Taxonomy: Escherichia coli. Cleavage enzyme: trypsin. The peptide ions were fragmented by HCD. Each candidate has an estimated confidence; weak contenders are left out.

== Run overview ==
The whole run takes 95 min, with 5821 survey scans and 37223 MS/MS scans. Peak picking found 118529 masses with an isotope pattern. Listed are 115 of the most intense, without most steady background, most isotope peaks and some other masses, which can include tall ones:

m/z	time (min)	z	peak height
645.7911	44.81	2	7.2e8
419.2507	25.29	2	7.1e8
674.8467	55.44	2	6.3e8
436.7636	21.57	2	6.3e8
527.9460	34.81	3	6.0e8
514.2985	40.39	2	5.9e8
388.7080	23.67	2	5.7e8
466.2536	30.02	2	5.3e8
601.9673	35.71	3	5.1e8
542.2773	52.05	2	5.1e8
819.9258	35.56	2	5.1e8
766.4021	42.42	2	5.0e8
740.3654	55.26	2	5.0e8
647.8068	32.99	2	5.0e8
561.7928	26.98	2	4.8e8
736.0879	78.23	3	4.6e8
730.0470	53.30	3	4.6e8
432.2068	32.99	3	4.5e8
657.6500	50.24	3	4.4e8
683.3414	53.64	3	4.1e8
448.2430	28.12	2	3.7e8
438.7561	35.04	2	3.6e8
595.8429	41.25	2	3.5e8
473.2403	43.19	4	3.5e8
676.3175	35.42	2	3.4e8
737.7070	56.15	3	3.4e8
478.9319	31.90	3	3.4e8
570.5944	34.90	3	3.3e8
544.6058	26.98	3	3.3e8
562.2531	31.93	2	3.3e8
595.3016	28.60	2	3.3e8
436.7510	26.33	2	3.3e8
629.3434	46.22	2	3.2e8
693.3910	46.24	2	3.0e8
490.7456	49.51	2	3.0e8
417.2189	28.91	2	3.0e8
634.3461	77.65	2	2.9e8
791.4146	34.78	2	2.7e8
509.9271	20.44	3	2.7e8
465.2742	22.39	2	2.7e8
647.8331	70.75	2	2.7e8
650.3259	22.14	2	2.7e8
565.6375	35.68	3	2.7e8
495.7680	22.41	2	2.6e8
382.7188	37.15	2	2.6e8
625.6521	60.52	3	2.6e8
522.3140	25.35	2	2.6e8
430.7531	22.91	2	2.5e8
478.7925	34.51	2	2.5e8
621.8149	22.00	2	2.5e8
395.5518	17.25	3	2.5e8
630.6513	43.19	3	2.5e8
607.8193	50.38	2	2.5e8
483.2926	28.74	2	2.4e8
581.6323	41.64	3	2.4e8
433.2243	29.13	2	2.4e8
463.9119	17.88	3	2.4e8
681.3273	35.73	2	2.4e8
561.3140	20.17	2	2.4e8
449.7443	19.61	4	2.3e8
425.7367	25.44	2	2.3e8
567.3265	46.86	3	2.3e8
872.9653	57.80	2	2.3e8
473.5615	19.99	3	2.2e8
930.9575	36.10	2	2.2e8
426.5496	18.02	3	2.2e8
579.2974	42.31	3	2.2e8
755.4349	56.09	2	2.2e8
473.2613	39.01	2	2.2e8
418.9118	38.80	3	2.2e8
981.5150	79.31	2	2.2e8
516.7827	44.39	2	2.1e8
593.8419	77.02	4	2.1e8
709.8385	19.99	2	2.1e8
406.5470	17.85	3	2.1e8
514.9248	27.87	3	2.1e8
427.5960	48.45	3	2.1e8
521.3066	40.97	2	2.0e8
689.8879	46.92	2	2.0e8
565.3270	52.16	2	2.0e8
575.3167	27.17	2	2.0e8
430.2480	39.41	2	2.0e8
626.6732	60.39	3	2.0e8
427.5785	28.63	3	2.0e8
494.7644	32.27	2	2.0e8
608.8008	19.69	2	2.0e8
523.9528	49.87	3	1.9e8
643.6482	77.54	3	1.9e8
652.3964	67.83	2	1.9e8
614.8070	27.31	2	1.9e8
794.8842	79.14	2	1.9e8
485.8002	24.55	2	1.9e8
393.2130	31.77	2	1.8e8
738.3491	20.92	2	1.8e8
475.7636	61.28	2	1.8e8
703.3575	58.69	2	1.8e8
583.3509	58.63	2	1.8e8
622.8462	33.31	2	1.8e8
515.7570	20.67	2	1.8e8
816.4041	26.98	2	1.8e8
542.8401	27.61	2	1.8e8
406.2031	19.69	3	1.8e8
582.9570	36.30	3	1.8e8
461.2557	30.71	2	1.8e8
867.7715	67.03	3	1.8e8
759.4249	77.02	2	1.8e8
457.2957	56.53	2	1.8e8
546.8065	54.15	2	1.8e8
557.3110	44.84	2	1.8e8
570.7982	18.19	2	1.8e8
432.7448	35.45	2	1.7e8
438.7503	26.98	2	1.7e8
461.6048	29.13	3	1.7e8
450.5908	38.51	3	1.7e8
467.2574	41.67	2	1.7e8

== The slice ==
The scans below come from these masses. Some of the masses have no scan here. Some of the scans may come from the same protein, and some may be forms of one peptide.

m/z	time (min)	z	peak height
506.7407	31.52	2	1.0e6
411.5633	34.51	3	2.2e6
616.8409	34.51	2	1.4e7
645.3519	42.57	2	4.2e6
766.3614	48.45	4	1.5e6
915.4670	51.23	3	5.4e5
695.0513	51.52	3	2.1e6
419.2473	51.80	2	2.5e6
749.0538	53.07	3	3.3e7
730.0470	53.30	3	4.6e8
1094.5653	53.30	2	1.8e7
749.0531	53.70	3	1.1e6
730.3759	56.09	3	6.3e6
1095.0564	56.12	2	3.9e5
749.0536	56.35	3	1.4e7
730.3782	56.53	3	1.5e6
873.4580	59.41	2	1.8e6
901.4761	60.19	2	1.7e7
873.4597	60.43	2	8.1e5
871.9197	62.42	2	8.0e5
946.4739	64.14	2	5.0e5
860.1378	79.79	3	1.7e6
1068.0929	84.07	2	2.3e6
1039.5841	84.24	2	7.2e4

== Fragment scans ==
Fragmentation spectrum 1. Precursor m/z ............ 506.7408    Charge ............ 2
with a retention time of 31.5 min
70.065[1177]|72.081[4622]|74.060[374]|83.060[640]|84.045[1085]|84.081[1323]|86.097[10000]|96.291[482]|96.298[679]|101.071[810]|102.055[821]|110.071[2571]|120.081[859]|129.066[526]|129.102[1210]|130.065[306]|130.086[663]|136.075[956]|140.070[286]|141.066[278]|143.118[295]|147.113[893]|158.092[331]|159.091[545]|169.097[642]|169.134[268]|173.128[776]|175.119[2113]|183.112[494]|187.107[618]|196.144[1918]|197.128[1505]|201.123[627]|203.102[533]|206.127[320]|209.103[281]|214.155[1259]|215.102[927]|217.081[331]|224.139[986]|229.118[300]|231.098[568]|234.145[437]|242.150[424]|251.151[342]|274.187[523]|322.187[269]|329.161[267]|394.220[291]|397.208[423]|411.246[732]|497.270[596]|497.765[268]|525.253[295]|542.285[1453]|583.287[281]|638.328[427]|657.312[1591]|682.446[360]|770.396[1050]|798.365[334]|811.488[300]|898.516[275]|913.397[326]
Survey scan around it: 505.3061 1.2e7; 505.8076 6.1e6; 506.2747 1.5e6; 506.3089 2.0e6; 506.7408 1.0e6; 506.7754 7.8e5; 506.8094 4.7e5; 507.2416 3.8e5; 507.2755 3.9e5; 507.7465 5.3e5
Suggested sequence: VDAGSWYSK (prob. 0.99)
Source protein: Glycerophosphodiester phosphodiesterase, cytoplasmic (ugpQ, P10908)
What each peak is: y1 147.113 | y2 234.145 | y3 397.208 | y4 583.287 | y8 913.397 | b2 215.102 | y1-H2O 129.102 | y1-NH3 130.086 | a2 187.107 | immonium V 72.081 | immonium K-NH3 84.081 | immonium Y 136.075 | immonium W 159.091

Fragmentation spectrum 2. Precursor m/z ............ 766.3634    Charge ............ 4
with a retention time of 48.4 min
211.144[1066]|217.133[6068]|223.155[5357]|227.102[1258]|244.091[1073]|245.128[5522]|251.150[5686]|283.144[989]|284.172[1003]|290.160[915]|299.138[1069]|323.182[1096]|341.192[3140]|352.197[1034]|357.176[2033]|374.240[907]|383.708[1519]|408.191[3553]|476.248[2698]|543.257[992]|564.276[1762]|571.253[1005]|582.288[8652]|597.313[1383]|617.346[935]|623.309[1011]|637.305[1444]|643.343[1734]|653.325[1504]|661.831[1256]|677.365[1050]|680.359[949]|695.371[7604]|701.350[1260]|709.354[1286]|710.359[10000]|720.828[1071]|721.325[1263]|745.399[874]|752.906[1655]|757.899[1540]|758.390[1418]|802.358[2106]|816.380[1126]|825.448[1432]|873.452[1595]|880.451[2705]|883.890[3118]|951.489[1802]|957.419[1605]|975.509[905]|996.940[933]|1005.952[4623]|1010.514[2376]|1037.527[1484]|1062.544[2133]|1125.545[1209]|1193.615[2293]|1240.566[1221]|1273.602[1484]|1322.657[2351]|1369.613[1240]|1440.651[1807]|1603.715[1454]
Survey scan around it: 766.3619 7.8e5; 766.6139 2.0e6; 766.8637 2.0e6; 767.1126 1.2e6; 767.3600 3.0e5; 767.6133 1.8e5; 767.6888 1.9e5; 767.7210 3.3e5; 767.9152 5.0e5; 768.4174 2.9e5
Suggested sequence: HITTEIANATPFYYAEDDHQQYLH(cam)K (prob. 0.70)
Source protein: Peptide methionine sulfoxide reductase MsrA (msrA, Q8XCG3), if the peptide is right
What each peak is: y2 341.192 | y4 617.346 | y5 745.399 | y6 873.452 | y7 1010.514 | y8 1125.545 | y9 1240.566 | y10 1369.613 | y11 1440.651 | y11^2 720.828 | y12 1603.715 | y12^2 802.358 | y13^2 883.890 | y14^2 957.419 | y15^2 1005.952 | b2 251.150 | b3 352.197 | b5 582.288 | b6 695.371 | b7^2 383.708 | b8 880.451 | b9 951.489 | b9^2 476.248 | y2-H2O 323.182 | y15-H2O^2 996.940 | b5-H2O 564.276 | b6-H2O 677.365 | a2 223.155 | int PF-CO 217.133 | int PF 245.128 | int PFY 408.191 | int PFYY 571.253 | y11^2+i 721.325

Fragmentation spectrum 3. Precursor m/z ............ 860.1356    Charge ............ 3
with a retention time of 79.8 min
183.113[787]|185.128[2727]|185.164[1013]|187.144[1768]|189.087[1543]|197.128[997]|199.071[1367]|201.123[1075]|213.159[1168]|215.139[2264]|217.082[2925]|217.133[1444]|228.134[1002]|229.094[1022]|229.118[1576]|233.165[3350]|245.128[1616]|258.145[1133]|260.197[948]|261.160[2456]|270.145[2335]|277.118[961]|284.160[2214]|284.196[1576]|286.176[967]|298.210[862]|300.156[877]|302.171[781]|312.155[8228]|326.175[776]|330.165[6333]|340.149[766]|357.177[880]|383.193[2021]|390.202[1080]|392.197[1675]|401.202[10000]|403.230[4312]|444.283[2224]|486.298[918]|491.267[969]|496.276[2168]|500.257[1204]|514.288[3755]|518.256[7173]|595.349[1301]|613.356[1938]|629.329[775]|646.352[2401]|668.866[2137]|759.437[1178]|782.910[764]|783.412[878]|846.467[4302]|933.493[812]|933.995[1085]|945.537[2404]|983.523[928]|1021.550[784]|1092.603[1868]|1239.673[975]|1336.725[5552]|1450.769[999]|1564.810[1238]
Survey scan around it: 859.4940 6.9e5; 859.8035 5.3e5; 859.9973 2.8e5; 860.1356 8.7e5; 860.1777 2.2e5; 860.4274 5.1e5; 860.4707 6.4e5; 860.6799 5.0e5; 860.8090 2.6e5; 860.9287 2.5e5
Suggested sequence: DTIALVVSTLNNPFFVSLKDGAQK isolated at M+1 (prob. 0.99)
Source protein: Ribose import binding protein RbsB (rbsB, P02925)
What each peak is: y4 403.230 | y5 518.256 | y6 646.352 | y7 759.437 | y8 846.467 | y9 945.537 | y10 1092.603 | y11 1239.673 | y12 1336.725 | y12^2 668.866 | y13 1450.769 | y14 1564.810 | y14^2 782.910 | y17^2 933.493 | b2 217.082 | b3 330.165 | b4 401.202 | b5 514.288 | b6 613.356 | y2-NH3 258.145 | y6-NH3 629.329 | b2-H2O 199.071 | b3-H2O 312.155 | b4-H2O 383.193 | b5-H2O 496.276 | b6-H2O 595.349 | a2 189.087 | a3 302.171 | int SL-H2O 183.113 | int IA 185.128 | int LV-CO 185.164 | int TI-CO 187.144 | int TI-H2O 197.128 | int SL 201.123 | int LV 213.159 | int TI 215.139 | int PF-CO 217.133 | int LN 228.134 | int NN 229.094 | int PF 245.128 | int ALV 284.196 | int TIA 286.176 | int IAL 298.210 | int PFF 392.197 | int PFFV 491.267 | y14^2+i 783.412 | y17^2+i 933.995

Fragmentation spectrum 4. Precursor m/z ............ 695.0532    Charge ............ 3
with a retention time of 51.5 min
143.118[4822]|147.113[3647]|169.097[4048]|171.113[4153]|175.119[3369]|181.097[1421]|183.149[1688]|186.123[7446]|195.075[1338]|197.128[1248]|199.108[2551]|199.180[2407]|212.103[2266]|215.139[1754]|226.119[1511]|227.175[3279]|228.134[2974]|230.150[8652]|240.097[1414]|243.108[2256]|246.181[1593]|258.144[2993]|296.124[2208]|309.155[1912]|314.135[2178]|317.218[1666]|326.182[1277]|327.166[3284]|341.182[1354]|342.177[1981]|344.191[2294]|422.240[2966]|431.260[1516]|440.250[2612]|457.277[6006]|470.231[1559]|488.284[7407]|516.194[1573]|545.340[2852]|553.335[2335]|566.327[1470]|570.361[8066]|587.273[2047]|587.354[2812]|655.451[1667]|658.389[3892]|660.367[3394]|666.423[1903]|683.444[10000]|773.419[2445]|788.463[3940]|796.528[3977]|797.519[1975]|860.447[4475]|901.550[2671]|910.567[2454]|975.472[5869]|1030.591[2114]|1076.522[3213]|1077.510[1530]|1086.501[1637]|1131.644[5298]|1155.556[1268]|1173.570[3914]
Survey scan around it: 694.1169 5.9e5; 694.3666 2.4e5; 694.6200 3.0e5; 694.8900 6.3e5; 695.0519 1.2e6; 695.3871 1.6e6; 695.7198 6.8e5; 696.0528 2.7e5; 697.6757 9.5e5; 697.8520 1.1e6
Suggested sequence: (cam)-GTKILLINPTDSDAVGNAVK (prob. 0.75)
Source protein: Ribose import binding protein RbsB (rbsB, P02925), if the peptide is right
What each peak is: y1 147.113 | y2 246.181 | y3 317.218 | y4 431.260 | y5 488.284 | y6 587.354 | y7 658.389 | y8 773.419 | y9 860.447 | y10 975.472 | y11 1076.522 | y12 1173.570 | b3 344.191 | b4 457.277 | b5 570.361 | b6 683.444 | b7 796.528 | b8 910.567 | y12-H2O 1155.556 | b3-H2O 326.182 | b3-NH3 327.166 | b4-NH3 440.250 | b5-NH3 553.335 | b6-NH3 666.423 | a6 655.451 | int AV-CO 143.118 | int AV 171.113 | int PT-H2O 181.097 | int PT 199.108 | int IL-CO 199.180 | int NP 212.103 | int IL 227.175 | int IN 228.134 | int TK 230.150 | int GNA 243.108 | int PTD-H2O 296.124 | int PTD 314.135 | int AVGN 342.177 | int PTDSD 516.194

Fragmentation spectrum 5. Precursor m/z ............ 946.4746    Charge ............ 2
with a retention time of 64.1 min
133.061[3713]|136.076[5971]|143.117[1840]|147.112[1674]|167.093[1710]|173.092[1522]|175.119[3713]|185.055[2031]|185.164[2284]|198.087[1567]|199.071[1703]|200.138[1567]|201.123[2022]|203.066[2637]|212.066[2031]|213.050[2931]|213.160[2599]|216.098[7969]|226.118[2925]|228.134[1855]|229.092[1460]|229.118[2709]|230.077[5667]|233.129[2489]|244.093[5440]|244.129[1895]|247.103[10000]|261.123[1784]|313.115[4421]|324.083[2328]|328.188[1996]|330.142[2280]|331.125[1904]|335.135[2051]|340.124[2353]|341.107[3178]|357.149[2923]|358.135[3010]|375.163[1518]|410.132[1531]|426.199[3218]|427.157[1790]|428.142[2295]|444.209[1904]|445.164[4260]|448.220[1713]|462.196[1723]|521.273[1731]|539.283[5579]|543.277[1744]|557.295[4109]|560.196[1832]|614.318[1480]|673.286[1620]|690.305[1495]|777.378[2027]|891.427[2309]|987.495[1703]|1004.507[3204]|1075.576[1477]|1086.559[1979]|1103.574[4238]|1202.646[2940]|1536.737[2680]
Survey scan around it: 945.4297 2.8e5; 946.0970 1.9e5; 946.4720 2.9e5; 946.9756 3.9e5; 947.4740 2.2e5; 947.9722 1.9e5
Suggested sequence: EADKLGYNLVVLDSQNN (prob. 0.99)
Source protein: Ribose import binding protein RbsB (rbsB, P02925)
What each peak is: y1 133.061 | y2 247.103 | y3 375.163 | y4 462.196 | y6 690.305 | b4 444.209 | b5 557.295 | b6 614.318 | b7 777.378 | b8 891.427 | b9 1004.507 | b10 1103.574 | b11 1202.646 | y2-H2O 229.092 | y2-NH3 230.077 | y3-H2O 357.149 | y3-NH3 358.135 | y4-NH3 445.164 | y5-NH3 560.196 | y6-NH3 673.286 | b4-H2O 426.199 | b5-H2O 539.283 | b10-NH3 1086.559 | a2 173.092 | a10 1075.576 | int DS-H2O 185.055 | int LV-CO 185.164 | int SQ-H2O 198.087 | int NL-CO 200.138 | int LD-CO 201.123 | int DS 203.066 | int LV 213.160 | int SQ 216.098 | int NL 228.134 | int LD 229.118 | int DK 244.129 | int DSQ-H2O 313.115 | int VLD 328.188 | int SQN 330.142 | int DSQ 331.125 | int GYN 335.135 | int LGYN 448.220 | immonium Y 136.076

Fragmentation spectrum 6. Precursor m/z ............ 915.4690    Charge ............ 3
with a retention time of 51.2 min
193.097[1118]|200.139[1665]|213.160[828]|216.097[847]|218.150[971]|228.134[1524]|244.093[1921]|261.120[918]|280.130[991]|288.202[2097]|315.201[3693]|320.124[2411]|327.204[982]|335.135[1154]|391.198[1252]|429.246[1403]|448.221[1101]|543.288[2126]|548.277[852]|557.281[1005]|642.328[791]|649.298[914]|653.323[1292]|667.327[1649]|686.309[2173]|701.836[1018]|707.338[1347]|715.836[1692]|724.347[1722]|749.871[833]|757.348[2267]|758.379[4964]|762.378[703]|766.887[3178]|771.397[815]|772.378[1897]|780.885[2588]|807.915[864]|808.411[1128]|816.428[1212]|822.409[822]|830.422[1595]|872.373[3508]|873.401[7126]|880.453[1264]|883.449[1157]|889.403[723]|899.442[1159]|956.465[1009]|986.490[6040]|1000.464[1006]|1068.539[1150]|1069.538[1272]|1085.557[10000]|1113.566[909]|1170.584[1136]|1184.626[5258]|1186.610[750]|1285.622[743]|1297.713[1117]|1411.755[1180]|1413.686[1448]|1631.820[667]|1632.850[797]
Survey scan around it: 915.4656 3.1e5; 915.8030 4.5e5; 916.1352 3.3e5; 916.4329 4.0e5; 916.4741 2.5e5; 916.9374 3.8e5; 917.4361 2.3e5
Suggested sequence: DGAQK(cam)EADKLGYNLVVLDSQNNPAK (prob. 0.50) or DGAQKE(cam)ADKLGYNLVVLDSQNNPAK (prob. 0.20)
Same sequence; the site is what is uncertain.
Source protein: Ribose import binding protein RbsB (rbsB, P02925), if the peptide is right
What each peak is, assuming the first: y2 218.150 | y3 315.201 | y4 429.246 | y5 543.288 | y7 758.379 | y8 873.401 | y9 986.490 | y10 1085.557 | y11 1184.626 | y12 1297.713 | y13 1411.755 | y15 1631.820 | y15^2 816.428 | b3 244.093 | b6 686.309 | b7 757.348 | b8 872.373 | b9 1000.464 | b10 1113.566 | b10^2 557.281 | b11 1170.584 | b12^2 667.327 | b13^2 724.347 | b14^2 780.885 | b15^2 830.422 | y2-H2O 200.139 | y10-NH3 1068.539 | y15-NH3^2 807.915 | b10-H2O^2 548.277 | b13-NH3^2 715.836 | b14-NH3^2 772.378 | a3 216.097 | int LV 213.160 | int NL 228.134 | int NLV 327.204 | int GYN 335.135 | int YNL 391.198 | int LGYN 448.221 | y15-NH3^2+i 808.411 | y10-NH3+i 1069.538

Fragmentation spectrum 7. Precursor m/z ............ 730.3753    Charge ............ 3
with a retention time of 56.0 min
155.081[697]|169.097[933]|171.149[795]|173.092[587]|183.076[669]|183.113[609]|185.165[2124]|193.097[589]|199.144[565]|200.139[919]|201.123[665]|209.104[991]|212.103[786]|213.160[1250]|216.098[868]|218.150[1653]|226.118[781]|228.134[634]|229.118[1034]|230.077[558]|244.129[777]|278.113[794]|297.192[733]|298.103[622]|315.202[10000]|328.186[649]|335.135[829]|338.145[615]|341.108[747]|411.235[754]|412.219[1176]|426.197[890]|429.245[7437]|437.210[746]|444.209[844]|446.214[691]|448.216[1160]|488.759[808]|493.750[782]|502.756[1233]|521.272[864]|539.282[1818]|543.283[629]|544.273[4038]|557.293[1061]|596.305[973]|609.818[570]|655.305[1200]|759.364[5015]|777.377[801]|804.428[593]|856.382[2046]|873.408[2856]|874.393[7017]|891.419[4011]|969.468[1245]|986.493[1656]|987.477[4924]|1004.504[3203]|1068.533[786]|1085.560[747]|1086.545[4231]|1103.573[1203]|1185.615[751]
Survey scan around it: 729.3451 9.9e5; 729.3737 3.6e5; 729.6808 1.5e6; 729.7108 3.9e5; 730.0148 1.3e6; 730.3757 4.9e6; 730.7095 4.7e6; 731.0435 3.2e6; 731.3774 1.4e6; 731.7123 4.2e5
Relative to scan 5, this peptide measures about 297.17 Da heavier. The peaks in common include that scan's b4, b5, b7, b8, b9 and b10. Moved by the same mass: that scan's y2 to 544.273 (y5 here), y4 to 759.364 (y7 here), y6 to 987.477 (y9 here).
Suggested sequence: EADKLGYNLVVLDSQN(deam)NPAK (prob. 0.98)
Source protein: Ribose import binding protein RbsB (rbsB, P02925)
What each peak is: y2 218.150 | y3 315.202 | y4 429.245 | y5 544.273 | y7 759.364 | y8 874.393 | y9 987.477 | y10 1086.545 | y11 1185.615 | b4 444.209 | b5 557.293 | b7 777.377 | b8 891.419 | b8^2 446.214 | b9 1004.504 | b9^2 502.756 | b10 1103.573 | b18^2 986.493 | y2-H2O 200.139 | y2-NH3 201.123 | y3-H2O 297.192 | y4-H2O 411.235 | y4-NH3 412.219 | y6-NH3 655.305 | y8-H2O 856.382 | y9-H2O 969.468 | y10-H2O 1068.533 | b2-H2O 183.076 | b3-H2O 298.103 | b4-H2O 426.197 | b5-H2O 539.282 | b6-H2O 596.305 | b8-H2O 873.408 | b8-H2O^2 437.210 | b9-H2O^2 493.750 | b10-H2O 1085.560 | b10-H2O^2 543.283 | a2 173.092 | int PA 169.097 | int VV-CO 171.149 | int LV-CO 185.165 | int VV 199.144 | int NP 212.103 | int LV 213.160 | int SQ 216.098 | int NL 228.134 | int LD 229.118 | int N(deam)N 230.077 | int DK 244.129 | int YN 278.113 | int VLD 328.186 | int GYN 335.135 | int LGYN 448.216

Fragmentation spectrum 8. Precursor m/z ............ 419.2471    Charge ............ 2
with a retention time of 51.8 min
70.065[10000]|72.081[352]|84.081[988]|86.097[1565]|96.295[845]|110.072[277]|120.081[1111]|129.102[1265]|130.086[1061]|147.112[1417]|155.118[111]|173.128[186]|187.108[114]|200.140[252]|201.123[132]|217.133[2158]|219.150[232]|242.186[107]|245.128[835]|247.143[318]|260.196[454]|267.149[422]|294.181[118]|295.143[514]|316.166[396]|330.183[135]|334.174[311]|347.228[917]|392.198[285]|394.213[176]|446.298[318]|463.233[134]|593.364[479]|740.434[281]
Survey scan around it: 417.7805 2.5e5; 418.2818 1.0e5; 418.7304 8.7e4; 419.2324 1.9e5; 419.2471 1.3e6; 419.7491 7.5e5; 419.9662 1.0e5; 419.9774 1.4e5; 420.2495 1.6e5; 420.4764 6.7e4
Suggested sequence: PFFVSLK (prob. 0.99)
Source protein: Ribose import binding protein RbsB (rbsB, P02925)
What each peak is: y1 147.112 | y2 260.196 | y3 347.228 | y4 446.298 | y5 593.364 | y6 740.434 | b2 245.128 | b3 392.198 | y1-H2O 129.102 | y1-NH3 130.086 | y2-H2O 242.186 | a2 217.133 | int SL-CO 173.128 | int VS 187.108 | int SL 201.123 | int FV-CO 219.150 | int FV 247.143 | int FF-CO 267.149 | int FF 295.143 | int FVS-H2O 316.166 | int FVS 334.174 | int FFV 394.213 | immonium P 70.065 | immonium V 72.081 | immonium K-NH3 84.081 | immonium L/I 86.097 | immonium F 120.081

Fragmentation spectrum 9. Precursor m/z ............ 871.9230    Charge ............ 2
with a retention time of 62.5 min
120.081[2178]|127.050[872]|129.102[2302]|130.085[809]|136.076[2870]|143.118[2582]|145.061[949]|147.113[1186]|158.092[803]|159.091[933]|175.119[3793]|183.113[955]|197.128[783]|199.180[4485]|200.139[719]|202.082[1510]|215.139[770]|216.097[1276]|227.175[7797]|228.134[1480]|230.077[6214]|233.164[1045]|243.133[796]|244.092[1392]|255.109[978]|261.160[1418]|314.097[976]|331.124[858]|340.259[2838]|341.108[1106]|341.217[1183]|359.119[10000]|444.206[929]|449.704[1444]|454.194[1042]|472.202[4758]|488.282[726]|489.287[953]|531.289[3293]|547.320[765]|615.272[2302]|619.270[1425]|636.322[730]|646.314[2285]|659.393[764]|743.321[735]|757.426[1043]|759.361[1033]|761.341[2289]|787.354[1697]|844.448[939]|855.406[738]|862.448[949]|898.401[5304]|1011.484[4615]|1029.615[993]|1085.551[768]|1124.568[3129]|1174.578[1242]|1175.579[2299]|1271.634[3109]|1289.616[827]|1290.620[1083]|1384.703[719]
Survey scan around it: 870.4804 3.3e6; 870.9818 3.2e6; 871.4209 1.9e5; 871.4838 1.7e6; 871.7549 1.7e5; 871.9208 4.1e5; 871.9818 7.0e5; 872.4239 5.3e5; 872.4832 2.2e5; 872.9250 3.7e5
Suggested sequence: (cam)-DGEIFLLHDDNLER (prob. 0.70)
Source protein: Glycerophosphodiester phosphodiesterase, cytoplasmic (ugpQ, P10908), if the peptide is right
What each peak is: y1 175.119 | y4 531.289 | y5 646.314 | y6 761.341 | y7 898.401 | y7^2 449.704 | y8 1011.484 | y9 1124.568 | y10 1271.634 | y10^2 636.322 | b2 230.077 | b3 359.119 | b4 472.202 | b5 619.270 | y1-NH3 158.092 | b3-H2O 341.108 | b4-H2O 454.194 | a1 145.061 | a2 202.082 | a3 331.124 | a4 444.206 | int LL-CO 199.180 | int NL-CO 200.139 | int EI-CO 215.139 | int LL 227.175 | int NL 228.134 | int IF-CO 233.164 | int EI 243.133 | int IF 261.160 | immonium F 120.081

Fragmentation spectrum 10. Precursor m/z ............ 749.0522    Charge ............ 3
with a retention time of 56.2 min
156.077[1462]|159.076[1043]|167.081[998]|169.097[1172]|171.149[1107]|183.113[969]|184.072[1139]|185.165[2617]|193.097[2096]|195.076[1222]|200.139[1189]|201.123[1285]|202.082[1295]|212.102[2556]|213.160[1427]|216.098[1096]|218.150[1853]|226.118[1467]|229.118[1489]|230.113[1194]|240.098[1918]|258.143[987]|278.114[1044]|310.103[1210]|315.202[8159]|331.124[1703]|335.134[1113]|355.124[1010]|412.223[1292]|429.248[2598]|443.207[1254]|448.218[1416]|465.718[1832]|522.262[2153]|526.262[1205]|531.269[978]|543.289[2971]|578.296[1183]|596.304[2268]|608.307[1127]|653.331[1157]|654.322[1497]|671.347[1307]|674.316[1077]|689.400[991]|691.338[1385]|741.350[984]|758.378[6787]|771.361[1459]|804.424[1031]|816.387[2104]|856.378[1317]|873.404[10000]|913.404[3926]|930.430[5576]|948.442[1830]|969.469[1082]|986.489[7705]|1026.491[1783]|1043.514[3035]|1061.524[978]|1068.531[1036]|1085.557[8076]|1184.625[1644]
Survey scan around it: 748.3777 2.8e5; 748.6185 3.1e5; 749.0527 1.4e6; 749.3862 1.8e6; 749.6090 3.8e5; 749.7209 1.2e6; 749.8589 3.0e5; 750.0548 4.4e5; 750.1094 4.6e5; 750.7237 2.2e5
Relative to scan 7, this peptide measures about 56.03 Da heavier. The peaks in common include that scan's y2, y3 and y4.
Suggested sequence: (cam)-EADKLGYNLVVLDSQNNPAK (prob. 0.50) or E(cam)ADKLGYNLVVLDSQNNPAK (prob. 0.10)
Same sequence; the site is what is uncertain.
Source protein: Ribose import binding protein RbsB (rbsB, P02925), if the peptide is right
What each peak is, assuming the first: y2 218.150 | y3 315.202 | y4 429.248 | y5 543.289 | y7 758.378 | y8 873.404 | y9 986.489 | y10 1085.557 | y11 1184.625 | b8 948.442 | b9 1061.524 | b9^2 531.269 | y2-H2O 200.139 | y2-NH3 201.123 | y4-NH3 412.223 | y5-NH3 526.262 | y7-NH3 741.350 | y8-NH3 856.378 | y9-NH3 969.469 | y10-NH3 1068.531 | b2-H2O 240.098 | b3-H2O 355.124 | b5-H2O 596.304 | b6-H2O 653.331 | b7-H2O 816.387 | b8-H2O 930.430 | b8-H2O^2 465.718 | b9-H2O 1043.514 | b9-H2O^2 522.262 | a1 159.076 | a2 230.113 | int PA 169.097 | int LV-CO 185.165 | int NP 212.102 | int LV 213.160 | int SQ 216.098 | int LD 229.118 | int YN 278.114 | int DSQ 331.124 | int GYN 335.134 | int LGYN 448.218

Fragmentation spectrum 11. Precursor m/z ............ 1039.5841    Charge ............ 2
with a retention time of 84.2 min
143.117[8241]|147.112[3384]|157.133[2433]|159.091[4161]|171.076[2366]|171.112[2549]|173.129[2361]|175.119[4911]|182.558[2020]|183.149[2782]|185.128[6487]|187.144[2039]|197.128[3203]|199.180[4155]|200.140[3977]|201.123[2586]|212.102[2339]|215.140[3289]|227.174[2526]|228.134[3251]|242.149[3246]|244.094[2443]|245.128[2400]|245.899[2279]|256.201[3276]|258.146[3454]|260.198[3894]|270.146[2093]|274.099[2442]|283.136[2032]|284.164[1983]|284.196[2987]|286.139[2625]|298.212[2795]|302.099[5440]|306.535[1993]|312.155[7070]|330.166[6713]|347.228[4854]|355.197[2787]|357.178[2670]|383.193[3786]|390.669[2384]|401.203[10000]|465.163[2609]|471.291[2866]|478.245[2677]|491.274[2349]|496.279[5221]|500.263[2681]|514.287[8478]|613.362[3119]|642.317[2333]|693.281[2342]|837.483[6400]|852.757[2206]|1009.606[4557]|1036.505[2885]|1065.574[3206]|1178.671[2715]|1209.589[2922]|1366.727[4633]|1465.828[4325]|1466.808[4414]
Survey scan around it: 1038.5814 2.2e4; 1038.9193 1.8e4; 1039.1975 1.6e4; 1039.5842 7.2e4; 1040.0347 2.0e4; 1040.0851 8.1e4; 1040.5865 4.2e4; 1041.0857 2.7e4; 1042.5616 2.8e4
Against scan 8, this peptide measures about 1240.67 Da heavier. Shared peaks include scan 8's y1, y2 and y3.
Suggested sequence: DTIALVVSTLNNPFFVSLK (prob. 0.99)
Source protein: Ribose import binding protein RbsB (rbsB, P02925)
What each peak is: y1 147.112 | y2 260.198 | y3 347.228 | y7 837.483 | y9 1065.574 | y10 1178.671 | y12 1366.727 | y13 1465.828 | b3 330.166 | b4 401.203 | b5 514.287 | b6 613.362 | b3-H2O 312.155 | b4-H2O 383.193 | b5-H2O 496.279 | int ALV 284.196 | int IAL 298.212

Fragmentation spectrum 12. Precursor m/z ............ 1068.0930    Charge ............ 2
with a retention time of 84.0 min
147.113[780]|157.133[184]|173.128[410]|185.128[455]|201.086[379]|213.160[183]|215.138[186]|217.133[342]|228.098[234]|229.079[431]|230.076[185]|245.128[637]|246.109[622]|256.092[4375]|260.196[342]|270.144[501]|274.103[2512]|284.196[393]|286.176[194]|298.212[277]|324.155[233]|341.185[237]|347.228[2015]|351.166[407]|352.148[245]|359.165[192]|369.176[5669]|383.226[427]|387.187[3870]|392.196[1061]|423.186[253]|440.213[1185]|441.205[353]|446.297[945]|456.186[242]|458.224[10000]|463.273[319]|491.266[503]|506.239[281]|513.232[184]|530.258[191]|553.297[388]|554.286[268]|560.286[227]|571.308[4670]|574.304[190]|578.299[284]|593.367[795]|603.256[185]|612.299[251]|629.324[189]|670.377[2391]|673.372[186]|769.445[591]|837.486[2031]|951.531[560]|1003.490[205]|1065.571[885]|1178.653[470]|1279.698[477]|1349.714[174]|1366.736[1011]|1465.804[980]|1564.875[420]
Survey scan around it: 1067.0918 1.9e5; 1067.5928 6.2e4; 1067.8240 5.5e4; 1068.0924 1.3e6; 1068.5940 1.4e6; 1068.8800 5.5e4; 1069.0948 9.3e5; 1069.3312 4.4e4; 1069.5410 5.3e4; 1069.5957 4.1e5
Compared with scan 11, the neutral mass is about 57.02 Da heavier. Recurring here: that scan's y1, y2, y3, y7, y9, y10, y12 and y13. Moved by the same mass: that scan's b3 to 387.187, b4 to 458.224, b5 to 571.308, b6 to 670.377.
Suggested sequence: (cam)-DTIALVVSTLNNPFFVSLK (prob. 0.75)
Source protein: Ribose import binding protein RbsB (rbsB, P02925), if the peptide is right
What each peak is: y1 147.113 | y2 260.196 | y3 347.228 | y4 446.297 | y5 593.367 | y7 837.486 | y8 951.531 | y9 1065.571 | y10 1178.653 | y11 1279.698 | y12 1366.736 | y13 1465.804 | y14 1564.875 | b2 274.103 | b3 387.187 | b4 458.224 | b5 571.308 | b6 670.377 | b7 769.445 | y12-NH3 1349.714 | b2-H2O 256.092 | b3-H2O 369.176 | b4-H2O 440.213 | b5-H2O 553.297 | a2 246.109 | int IA-CO 157.133 | int IA 185.128 | int LV 213.160 | int TI 215.138 | int PF-CO 217.133 | int PF 245.128 | int ALV 284.196 | int TIA 286.176 | int IAL 298.212 | int PFF 392.196 | int PFFV 491.266 | int NPFF 506.239 | int PFFVS 578.299

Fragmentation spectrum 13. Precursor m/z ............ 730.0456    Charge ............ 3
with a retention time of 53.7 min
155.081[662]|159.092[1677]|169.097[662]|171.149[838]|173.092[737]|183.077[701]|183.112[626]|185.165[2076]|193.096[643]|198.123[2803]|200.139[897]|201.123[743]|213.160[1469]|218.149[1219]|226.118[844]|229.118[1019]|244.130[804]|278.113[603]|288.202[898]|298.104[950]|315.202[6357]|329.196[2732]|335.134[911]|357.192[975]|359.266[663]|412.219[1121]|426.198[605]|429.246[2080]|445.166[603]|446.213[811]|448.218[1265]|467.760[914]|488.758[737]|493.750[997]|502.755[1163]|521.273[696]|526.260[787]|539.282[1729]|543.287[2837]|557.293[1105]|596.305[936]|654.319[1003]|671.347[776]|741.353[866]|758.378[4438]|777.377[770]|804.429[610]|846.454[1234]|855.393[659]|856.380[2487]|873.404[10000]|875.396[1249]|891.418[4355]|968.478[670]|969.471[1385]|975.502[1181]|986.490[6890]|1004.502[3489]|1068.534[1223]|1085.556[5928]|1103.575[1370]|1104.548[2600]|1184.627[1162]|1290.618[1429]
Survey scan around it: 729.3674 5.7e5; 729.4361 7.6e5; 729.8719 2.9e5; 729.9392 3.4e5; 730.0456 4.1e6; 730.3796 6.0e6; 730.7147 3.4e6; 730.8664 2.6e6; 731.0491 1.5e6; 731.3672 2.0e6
Compared with scan 7, this peptide measures about 0.99 Da lighter. The peaks in common include that scan's b8, b8^2, b9, b9^2, b10, y2, y3 and y4. Shifted by that mass: that scan's y5 to 543.287, y7 to 758.378, y8 to 873.404, y9 to 986.490, y10 to 1085.556.
Suggested sequence: EADKLGYNLVVLDSQNNPAK (prob. 0.99)
Source protein: Ribose import binding protein RbsB (rbsB, P02925)
What each peak is: y2 218.149 | y3 315.202 | y4 429.246 | y5 543.287 | y6 671.347 | y7 758.378 | y8 873.404 | y9 986.490 | y9^2 493.750 | y10 1085.556 | y11 1184.627 | b5 557.293 | b7 777.377 | b8 891.418 | b8^2 446.213 | b9 1004.502 | b9^2 502.755 | b10 1103.575 | y2-H2O 200.139 | y2-NH3 201.123 | y4-NH3 412.219 | y5-NH3 526.260 | y6-NH3 654.319 | y7-NH3 741.353 | y8-H2O 855.393 | y8-NH3 856.380 | y9-H2O 968.478 | y9-NH3 969.471 | y10-NH3 1068.534 | b2-H2O 183.077 | b3-H2O 298.104 | b4-H2O 426.198 | b5-H2O 539.282 | b6-H2O 596.305 | a2 173.092 | int PA 169.097 | int LV-CO 185.165 | int LV 213.160 | int LD 229.118 | int DK 244.130 | int YN 278.113 | int GYN 335.134 | int DSQN 445.166 | int LGYN 448.218

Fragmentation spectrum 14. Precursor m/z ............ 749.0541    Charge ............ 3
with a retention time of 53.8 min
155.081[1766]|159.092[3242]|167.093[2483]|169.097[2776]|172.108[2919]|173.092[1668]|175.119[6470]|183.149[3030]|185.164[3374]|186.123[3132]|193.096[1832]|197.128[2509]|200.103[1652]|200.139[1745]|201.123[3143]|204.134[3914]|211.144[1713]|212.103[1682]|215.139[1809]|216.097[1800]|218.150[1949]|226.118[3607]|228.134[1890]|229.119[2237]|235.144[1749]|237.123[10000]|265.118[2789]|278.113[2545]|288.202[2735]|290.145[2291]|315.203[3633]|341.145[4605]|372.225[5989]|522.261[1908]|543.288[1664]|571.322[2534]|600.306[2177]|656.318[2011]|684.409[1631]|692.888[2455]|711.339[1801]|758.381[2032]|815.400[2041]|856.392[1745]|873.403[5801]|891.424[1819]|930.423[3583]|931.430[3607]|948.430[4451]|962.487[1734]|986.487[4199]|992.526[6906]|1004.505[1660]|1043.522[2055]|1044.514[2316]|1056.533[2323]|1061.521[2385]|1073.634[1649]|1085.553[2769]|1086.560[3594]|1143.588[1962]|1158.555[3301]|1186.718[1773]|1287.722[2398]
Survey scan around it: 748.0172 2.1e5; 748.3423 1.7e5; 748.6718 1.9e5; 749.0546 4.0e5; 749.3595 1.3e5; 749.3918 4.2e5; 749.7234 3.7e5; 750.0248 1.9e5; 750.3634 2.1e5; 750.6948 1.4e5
Suggested sequence: no peptide assigned

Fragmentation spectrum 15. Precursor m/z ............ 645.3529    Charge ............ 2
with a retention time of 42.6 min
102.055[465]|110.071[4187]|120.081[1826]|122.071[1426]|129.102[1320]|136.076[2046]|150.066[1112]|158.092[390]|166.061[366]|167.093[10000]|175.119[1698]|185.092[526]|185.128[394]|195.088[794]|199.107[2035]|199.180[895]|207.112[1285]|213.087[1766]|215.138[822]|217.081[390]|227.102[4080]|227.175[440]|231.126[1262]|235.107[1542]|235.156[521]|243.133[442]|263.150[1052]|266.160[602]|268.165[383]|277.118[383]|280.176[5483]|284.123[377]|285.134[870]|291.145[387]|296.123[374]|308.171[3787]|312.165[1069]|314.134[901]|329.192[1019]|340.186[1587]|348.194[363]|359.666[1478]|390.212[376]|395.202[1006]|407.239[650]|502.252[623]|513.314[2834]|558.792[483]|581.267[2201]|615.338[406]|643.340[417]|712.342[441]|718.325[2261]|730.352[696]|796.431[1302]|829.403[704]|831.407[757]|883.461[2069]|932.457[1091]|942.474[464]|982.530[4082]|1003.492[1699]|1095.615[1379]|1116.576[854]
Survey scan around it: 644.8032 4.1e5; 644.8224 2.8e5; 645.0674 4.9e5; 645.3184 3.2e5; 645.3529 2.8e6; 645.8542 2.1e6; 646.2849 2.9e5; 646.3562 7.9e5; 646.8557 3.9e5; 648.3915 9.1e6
Suggested sequence: H(cam)LVSPADALPGR (prob. 0.50) or (cam)-HLVSPADALPGR (prob. 0.40)
Same sequence; the site is what is uncertain.
Source protein: Peptide methionine sulfoxide reductase MsrA (msrA, Q8XCG3)
What each peak is, assuming the first: y1 175.119 | y3 329.192 | y5 513.314 | y8 796.431 | y9 883.461 | y10 982.530 | y11 1095.615 | b2 308.171 | b3 407.239 | y1-NH3 158.092 | y3-NH3 312.165 | a1 167.093 | a2 280.176 | int SP 185.092 | int AL 185.128 | int LPG 268.165 | int PAD 284.123 | immonium H 110.071

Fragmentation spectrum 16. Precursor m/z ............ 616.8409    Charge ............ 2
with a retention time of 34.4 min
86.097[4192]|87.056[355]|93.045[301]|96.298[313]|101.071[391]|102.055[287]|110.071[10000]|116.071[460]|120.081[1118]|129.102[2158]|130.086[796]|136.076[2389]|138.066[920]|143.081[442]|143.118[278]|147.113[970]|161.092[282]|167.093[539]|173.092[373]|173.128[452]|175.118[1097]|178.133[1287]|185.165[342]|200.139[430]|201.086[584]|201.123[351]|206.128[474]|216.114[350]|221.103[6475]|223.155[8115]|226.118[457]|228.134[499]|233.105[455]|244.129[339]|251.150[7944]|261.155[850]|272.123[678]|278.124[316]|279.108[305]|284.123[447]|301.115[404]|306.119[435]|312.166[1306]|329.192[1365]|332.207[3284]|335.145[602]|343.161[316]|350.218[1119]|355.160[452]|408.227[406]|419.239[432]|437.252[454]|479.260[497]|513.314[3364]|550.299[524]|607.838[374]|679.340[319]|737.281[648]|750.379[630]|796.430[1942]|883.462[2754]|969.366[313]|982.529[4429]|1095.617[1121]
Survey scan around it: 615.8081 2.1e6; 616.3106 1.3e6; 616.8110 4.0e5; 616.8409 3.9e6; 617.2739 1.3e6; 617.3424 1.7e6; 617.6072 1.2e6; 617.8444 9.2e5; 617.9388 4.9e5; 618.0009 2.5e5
Suggested sequence: HLVSPADALPGR (prob. 0.99)
Source protein: Peptide methionine sulfoxide reductase MsrA (msrA, Q8XCG3)
What each peak is: y1 175.118 | y3 329.192 | y5 513.314 | y8 796.430 | y9 883.462 | y10 982.529 | y11 1095.617 | b2 251.150 | b3 350.218 | b4 437.252 | y3-NH3 312.166 | b3-H2O 332.207 | b4-H2O 419.239 | a2 223.155 | p-H2O^2 607.838 | int PAD 284.123 | int PADA 355.160 | immonium L/I 86.097 | immonium H 110.071

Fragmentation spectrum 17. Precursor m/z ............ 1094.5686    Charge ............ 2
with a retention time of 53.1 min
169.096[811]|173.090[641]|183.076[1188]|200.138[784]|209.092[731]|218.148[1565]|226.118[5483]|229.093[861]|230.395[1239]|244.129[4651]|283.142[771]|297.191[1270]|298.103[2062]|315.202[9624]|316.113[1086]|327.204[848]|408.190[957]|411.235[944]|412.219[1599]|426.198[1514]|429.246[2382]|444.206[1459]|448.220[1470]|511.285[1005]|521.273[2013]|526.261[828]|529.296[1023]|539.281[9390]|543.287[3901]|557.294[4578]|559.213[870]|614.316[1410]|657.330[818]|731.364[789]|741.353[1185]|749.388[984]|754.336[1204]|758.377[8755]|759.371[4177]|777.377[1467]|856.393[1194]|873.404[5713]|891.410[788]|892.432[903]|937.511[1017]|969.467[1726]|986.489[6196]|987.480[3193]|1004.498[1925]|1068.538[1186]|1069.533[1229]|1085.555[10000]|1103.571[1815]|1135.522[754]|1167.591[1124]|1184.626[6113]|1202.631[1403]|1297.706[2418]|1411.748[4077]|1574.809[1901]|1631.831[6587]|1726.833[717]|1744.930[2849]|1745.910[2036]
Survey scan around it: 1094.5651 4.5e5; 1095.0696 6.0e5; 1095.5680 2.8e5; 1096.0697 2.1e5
Same neutral mass as scan 13, in a different charge state. Shared peaks include that scan's y3, y4, y5, y7, y8, y9, y10 and y11.
Suggested sequence: EADKLGYNLVVLDSQNNPAK (prob. 0.99)
Source protein: Ribose import binding protein RbsB (rbsB, P02925)
What each peak is: y2 218.148 | y3 315.202 | y4 429.246 | y5 543.287 | y7 758.377 | y8 873.404 | y9 986.489 | y10 1085.555 | y11 1184.626 | y12 1297.706 | y13 1411.748 | y14 1574.809 | y15 1631.831 | y16 1744.930 | b3 316.113 | b4 444.206 | b5 557.294 | b6 614.316 | b7 777.377 | b8 891.410 | b9 1004.498 | b10 1103.571 | b11 1202.631 | y2-H2O 200.138 | y3-H2O 297.191 | y4-H2O 411.235 | y4-NH3 412.219 | y5-NH3 526.261 | y7-NH3 741.353 | y9-NH3 969.467 | y10-NH3 1068.538 | y11-NH3 1167.591 | b2-H2O 183.076 | b3-H2O 298.103 | b4-H2O 426.198 | b5-H2O 539.281 | b7-H2O 759.371 | b9-NH3 987.480 | a2 173.090 | a5 529.296 | int PA 169.096 | int NN 229.093 | int DK 244.129 | int NLV 327.204 | int LGYN 448.220 | y10-NH3+i 1069.533

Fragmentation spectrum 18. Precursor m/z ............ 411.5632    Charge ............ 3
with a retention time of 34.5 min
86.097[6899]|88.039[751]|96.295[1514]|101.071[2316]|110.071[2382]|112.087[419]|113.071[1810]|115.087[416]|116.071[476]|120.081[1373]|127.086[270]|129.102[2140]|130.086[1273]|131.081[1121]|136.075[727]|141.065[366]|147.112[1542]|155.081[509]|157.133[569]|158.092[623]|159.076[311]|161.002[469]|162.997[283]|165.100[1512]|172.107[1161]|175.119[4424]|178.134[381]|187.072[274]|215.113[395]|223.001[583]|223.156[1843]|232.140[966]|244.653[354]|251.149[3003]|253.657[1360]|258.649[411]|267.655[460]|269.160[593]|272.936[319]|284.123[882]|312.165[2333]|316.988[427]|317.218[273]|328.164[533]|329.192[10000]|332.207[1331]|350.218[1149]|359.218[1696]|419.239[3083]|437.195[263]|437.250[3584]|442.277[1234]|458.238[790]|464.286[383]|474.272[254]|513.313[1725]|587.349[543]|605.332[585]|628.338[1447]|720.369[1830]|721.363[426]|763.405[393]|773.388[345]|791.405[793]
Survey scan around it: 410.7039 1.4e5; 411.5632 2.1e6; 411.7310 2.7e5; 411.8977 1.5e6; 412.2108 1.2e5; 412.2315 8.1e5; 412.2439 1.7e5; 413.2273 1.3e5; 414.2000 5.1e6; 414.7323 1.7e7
The same neutral mass as scan 16, in a different charge state and at about the same time. The peaks in common include scan 16's b2, b3, b4, y1, y3 and y5.
Suggested sequence: HLVSPADALPGR (prob. 0.99)
Source protein: Peptide methionine sulfoxide reductase MsrA (msrA, Q8XCG3)
What each peak is: y1 175.119 | y2 232.140 | y3 329.192 | y3^2 165.100 | y4 442.277 | y5 513.313 | y6 628.338 | b2 251.149 | b3 350.218 | b4 437.250 | b5^2 267.655 | b7 720.369 | b8 791.405 | y1-NH3 158.092 | y2-NH3 215.113 | y3-NH3 312.165 | b3-H2O 332.207 | b4-H2O 419.239 | b5-H2O^2 258.649 | b8-H2O 773.388 | a2 223.156 | a8 763.405 | int PG-CO 127.086 | int PG 155.081 | int AD-CO 159.076 | int AD 187.072 | int PAD 284.123 | immonium L/I 86.097 | immonium D 88.039 | immonium H 110.071 | immonium R-NH3 112.087

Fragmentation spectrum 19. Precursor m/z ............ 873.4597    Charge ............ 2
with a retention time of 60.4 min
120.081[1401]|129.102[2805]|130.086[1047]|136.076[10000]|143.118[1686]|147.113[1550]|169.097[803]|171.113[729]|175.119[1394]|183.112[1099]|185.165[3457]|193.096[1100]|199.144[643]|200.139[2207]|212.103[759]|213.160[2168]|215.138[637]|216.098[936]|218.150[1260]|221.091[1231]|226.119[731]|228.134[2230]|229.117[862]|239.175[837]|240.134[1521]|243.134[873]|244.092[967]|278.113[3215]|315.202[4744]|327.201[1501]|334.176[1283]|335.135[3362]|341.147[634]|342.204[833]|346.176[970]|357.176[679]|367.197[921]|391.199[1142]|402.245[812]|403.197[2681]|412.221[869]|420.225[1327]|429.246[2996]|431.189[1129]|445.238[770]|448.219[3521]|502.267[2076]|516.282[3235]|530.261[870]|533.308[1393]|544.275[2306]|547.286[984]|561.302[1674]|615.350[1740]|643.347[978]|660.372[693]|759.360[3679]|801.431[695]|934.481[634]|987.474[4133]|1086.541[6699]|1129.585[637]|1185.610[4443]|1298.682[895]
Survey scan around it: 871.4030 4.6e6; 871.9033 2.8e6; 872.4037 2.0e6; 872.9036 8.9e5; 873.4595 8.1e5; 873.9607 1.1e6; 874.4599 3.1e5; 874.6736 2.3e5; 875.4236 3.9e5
Compared with scan 7, the neutral mass is about 443.20 Da lighter. Shared peaks include scan 7's y2, y3, y4, y5, y7, y9, y10 and y11. Shifted by that mass: scan 7's b7 to 334.176 (b3 here), b8 to 448.219 (b4 here), b9 to 561.302 (b5 here), b10 to 660.372 (b6 here).
Suggested sequence: LGYNLVVLDSQN(deam)NPAK (prob. 0.90)
Source protein: Ribose import binding protein RbsB (rbsB, P02925)
What each peak is: y1 147.113 | y2 218.150 | y3 315.202 | y4 429.246 | y5 544.275 | y7 759.360 | y9 987.474 | y10 1086.541 | y11 1185.610 | b2 171.113 | b3 334.176 | b4 448.219 | b5 561.302 | b6 660.372 | y1-H2O 129.102 | y1-NH3 130.086 | y2-H2O 200.139 | y4-NH3 412.221 | b4-NH3 431.189 | b6-NH3 643.347 | a2 143.118 | a4 420.225 | a5 533.308 | int PA 169.097 | int LV-CO 185.165 | int GY-CO 193.096 | int VV 199.144 | int NP 212.103 | int LV 213.160 | int SQ 216.098 | int GY 221.091 | int NL 228.134 | int LD 229.117 | int QN(deam) 244.092 | int YN 278.113 | int NLV 327.201 | int GYN 335.135 | int YNL 391.199 | immonium Y 136.076

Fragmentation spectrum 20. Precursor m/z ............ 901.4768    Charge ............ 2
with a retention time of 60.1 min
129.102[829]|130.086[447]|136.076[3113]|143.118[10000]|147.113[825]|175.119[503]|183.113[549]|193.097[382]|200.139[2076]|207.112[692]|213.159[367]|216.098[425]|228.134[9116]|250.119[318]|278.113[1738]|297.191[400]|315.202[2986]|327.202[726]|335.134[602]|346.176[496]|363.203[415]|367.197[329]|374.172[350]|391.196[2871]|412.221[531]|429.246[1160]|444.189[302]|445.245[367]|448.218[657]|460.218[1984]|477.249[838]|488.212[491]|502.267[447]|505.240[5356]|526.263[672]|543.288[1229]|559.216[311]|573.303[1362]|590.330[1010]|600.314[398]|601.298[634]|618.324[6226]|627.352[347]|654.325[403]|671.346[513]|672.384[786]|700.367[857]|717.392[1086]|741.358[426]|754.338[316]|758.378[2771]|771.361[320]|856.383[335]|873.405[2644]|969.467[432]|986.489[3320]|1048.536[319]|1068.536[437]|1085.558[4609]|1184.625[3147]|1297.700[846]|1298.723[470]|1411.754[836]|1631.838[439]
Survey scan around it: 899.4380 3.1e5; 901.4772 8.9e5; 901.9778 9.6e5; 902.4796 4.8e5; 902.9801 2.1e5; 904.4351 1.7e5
Relative to scan 19, this peptide measures about 56.03 Da heavier. Shared peaks include that scan's y1, y3 and y4.
Suggested sequence: (cam)-LGYNLVVLDSQNNPAK (prob. 0.80)
Source protein: Ribose import binding protein RbsB (rbsB, P02925), if the peptide is right
What each peak is: y1 147.113 | y3 315.202 | y4 429.246 | y5 543.288 | y6 671.346 | y7 758.378 | y8 873.405 | y9 986.489 | y10 1085.558 | y11 1184.625 | y12 1297.700 | y13 1411.754 | y15 1631.838 | b2 228.134 | b3 391.196 | b4 505.240 | b5 618.324 | b6 717.392 | y1-H2O 129.102 | y1-NH3 130.086 | y3-H2O 297.191 | y4-NH3 412.221 | y5-NH3 526.263 | y6-NH3 654.325 | y7-NH3 741.358 | y8-NH3 856.383 | y9-NH3 969.467 | y10-NH3 1068.536 | b4-NH3 488.212 | b5-H2O 600.314 | b5-NH3 601.298 | b6-NH3 700.367 | a1 143.118 | a2 200.139 | a3 363.203 | a4 477.249 | a5 590.330 | int LV 213.159 | int SQ 216.098 | int YN-CO 250.119 | int YN 278.113 | int NLV 327.202 | int GYN 335.134 | int GYNL 448.218 | immonium Y 136.076

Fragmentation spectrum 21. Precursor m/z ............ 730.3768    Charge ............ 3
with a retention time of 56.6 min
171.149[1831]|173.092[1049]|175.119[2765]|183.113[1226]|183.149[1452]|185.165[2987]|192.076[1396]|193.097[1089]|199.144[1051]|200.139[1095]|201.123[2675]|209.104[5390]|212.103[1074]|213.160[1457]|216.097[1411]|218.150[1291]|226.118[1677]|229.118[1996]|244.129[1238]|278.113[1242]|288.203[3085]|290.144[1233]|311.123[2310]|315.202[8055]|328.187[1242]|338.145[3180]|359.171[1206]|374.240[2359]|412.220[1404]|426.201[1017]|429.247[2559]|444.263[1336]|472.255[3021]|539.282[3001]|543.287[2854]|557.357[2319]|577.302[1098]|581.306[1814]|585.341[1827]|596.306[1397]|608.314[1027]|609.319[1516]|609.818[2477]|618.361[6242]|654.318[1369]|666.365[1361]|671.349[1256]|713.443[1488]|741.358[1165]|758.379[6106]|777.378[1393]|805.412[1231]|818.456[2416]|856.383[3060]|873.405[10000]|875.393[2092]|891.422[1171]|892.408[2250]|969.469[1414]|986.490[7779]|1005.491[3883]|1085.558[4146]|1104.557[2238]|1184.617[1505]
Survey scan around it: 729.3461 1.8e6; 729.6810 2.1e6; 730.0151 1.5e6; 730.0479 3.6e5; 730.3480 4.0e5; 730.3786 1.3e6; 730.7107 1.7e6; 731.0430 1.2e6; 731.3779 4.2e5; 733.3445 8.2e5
Same precursor as scan 7. A modification may sit on another residue here, which would move the fragments between the two sites. The peaks in common include that scan's b7, y2, y3 and y4.
Suggested sequence: EADKLGYN(deam)LVVLDSQNNPAK (prob. 0.95)
Source protein: Ribose import binding protein RbsB (rbsB, P02925)
What each peak is: y2 218.150 | y3 315.202 | y4 429.247 | y5 543.287 | y6 671.349 | y7 758.379 | y8 873.405 | y9 986.490 | y10 1085.558 | y11 1184.617 | b7 777.378 | b8 892.408 | b9 1005.491 | b10 1104.557 | y2-H2O 200.139 | y2-NH3 201.123 | y4-NH3 412.220 | y6-NH3 654.318 | y7-NH3 741.358 | y8-NH3 856.383 | y9-NH3 969.469 | b4-H2O 426.201 | b5-H2O 539.282 | b6-H2O 596.306 | a2 173.092 | int VV-CO 171.149 | int LV-CO 185.165 | int VV 199.144 | int NP 212.103 | int LV 213.160 | int SQ 216.097 | int N(deam)L 229.118 | int DK 244.129 | int N(deam)LV 328.187

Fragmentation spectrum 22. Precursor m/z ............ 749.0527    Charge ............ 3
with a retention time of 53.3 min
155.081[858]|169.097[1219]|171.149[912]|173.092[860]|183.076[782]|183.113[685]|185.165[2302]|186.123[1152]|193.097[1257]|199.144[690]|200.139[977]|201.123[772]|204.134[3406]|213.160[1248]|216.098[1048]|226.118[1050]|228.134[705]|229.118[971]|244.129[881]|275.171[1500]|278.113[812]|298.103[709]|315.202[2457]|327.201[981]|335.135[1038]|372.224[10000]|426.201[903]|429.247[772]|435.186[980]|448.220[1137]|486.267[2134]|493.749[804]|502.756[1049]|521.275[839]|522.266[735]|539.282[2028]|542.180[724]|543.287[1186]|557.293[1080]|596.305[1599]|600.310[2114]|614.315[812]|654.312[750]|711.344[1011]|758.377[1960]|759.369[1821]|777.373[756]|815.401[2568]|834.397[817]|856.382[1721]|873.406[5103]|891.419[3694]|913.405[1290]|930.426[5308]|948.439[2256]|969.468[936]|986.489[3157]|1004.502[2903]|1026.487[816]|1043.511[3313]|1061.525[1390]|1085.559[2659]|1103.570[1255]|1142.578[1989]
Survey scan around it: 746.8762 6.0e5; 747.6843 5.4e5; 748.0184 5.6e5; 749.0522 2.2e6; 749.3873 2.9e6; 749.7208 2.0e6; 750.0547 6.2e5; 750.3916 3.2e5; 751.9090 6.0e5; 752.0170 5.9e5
Suggested sequence: unidentified

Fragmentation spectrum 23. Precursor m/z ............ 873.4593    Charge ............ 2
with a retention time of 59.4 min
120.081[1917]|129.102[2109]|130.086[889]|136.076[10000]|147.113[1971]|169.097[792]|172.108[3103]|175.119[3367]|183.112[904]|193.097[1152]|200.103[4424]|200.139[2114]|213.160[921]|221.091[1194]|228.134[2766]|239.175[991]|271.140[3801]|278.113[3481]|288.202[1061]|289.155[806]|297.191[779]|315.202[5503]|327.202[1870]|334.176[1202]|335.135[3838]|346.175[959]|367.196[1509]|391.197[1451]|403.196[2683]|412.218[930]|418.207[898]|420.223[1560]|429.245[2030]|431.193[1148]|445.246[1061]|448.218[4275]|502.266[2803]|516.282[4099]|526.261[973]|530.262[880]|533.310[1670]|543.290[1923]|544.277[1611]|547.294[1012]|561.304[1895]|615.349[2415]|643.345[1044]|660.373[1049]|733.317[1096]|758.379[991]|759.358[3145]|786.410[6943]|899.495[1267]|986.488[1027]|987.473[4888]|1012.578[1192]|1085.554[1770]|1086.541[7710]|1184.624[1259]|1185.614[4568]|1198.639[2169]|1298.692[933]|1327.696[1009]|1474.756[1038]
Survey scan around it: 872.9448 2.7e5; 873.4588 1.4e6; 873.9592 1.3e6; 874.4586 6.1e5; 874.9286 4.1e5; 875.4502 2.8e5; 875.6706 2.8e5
Same precursor as scan 19. A modification may sit on another residue here, which would move the fragments between the two sites. Recurring here: scan 19's b6, y1, y3, y4, y7, y9, y10 and y11.
Suggested sequence: LGYNLVVLDSQ(deam)NNPAK (prob. 0.65) or LGYNLVVLDSQN(deam)NPAK (prob. 0.30)
Same sequence; the site is what is uncertain.
Source protein: Ribose import binding protein RbsB (rbsB, P02925)
What each peak is, assuming the first: y1 147.113 | y3 315.202 | y4 429.245 | y5 543.290 | y7 759.358 | y9 987.473 | y10 1086.541 | y11 1185.614 | y12 1298.692 | b3 334.176 | b4 448.218 | b5 561.304 | b6 660.373 | y1-H2O 129.102 | y1-NH3 130.086 | y2-H2O 200.139 | y3-H2O 297.191 | y4-NH3 412.218 | y5-NH3 526.261 | b4-NH3 431.193 | b5-NH3 544.277 | b6-NH3 643.345 | a4 420.223 | a5 533.310 | int PA 169.097 | int GY-CO 193.097 | int LV 213.160 | int GY 221.091 | int NL 228.134 | int YN 278.113 | int NLV 327.202 | int GYN 335.135 | int YNL 391.197 | immonium Y 136.076

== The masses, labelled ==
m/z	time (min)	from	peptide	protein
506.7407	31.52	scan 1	VDAGSWYSK	ugpQ
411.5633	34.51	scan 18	HLVSPADALPGR	msrA
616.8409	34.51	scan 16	HLVSPADALPGR	msrA
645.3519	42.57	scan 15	H(cam)LVSPADALPGR (site uncertain)	msrA
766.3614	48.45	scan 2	HITTEIANATPFYYAEDDHQQYLH(cam)K (uncertain)	msrA, if the peptide is right
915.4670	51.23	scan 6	DGAQK(cam)EADKLGYNLVVLDSQNNPAK (only a guess)	rbsB, if the peptide is right
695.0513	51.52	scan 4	(cam)-GTKILLINPTDSDAVGNAVK (uncertain)	rbsB, if the peptide is right
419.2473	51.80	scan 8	PFFVSLK	rbsB
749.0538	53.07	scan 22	unassigned	-
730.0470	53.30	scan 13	EADKLGYNLVVLDSQNNPAK	rbsB
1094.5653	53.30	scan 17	EADKLGYNLVVLDSQNNPAK	rbsB
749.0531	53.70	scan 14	unassigned	-
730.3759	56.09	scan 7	EADKLGYNLVVLDSQN(deam)NPAK	rbsB
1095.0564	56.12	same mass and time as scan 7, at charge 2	EADKLGYNLVVLDSQN(deam)NPAK	rbsB
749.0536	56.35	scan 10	(cam)-EADKLGYNLVVLDSQNNPAK (uncertain)	rbsB, if the peptide is right
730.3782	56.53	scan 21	EADKLGYN(deam)LVVLDSQNNPAK	rbsB
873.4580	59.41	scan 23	LGYNLVVLDSQ(deam)NNPAK (site uncertain)	rbsB
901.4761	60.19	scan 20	(cam)-LGYNLVVLDSQNNPAK (uncertain)	rbsB, if the peptide is right
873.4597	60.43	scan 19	LGYNLVVLDSQN(deam)NPAK	rbsB
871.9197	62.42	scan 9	(cam)-DGEIFLLHDDNLER (uncertain)	ugpQ, if the peptide is right
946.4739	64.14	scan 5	EADKLGYNLVVLDSQNN	rbsB
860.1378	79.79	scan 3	DTIALVVSTLNNPFFVSLKDGAQK isolated at M+1	rbsB
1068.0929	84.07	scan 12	(cam)-DTIALVVSTLNNPFFVSLK (uncertain)	rbsB, if the peptide is right
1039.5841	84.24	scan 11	DTIALVVSTLNNPFFVSLK	rbsB

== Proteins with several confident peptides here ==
- Scans 3, 5, 7, 8, 11, 13, 17, 19, 21 and 23: 6 peptides of Ribose import binding protein RbsB (rbsB, P02925). These scans cover residues 27-70 of its 296 residues. Scans 4, 6, 10, 12 and 20 may belong here too.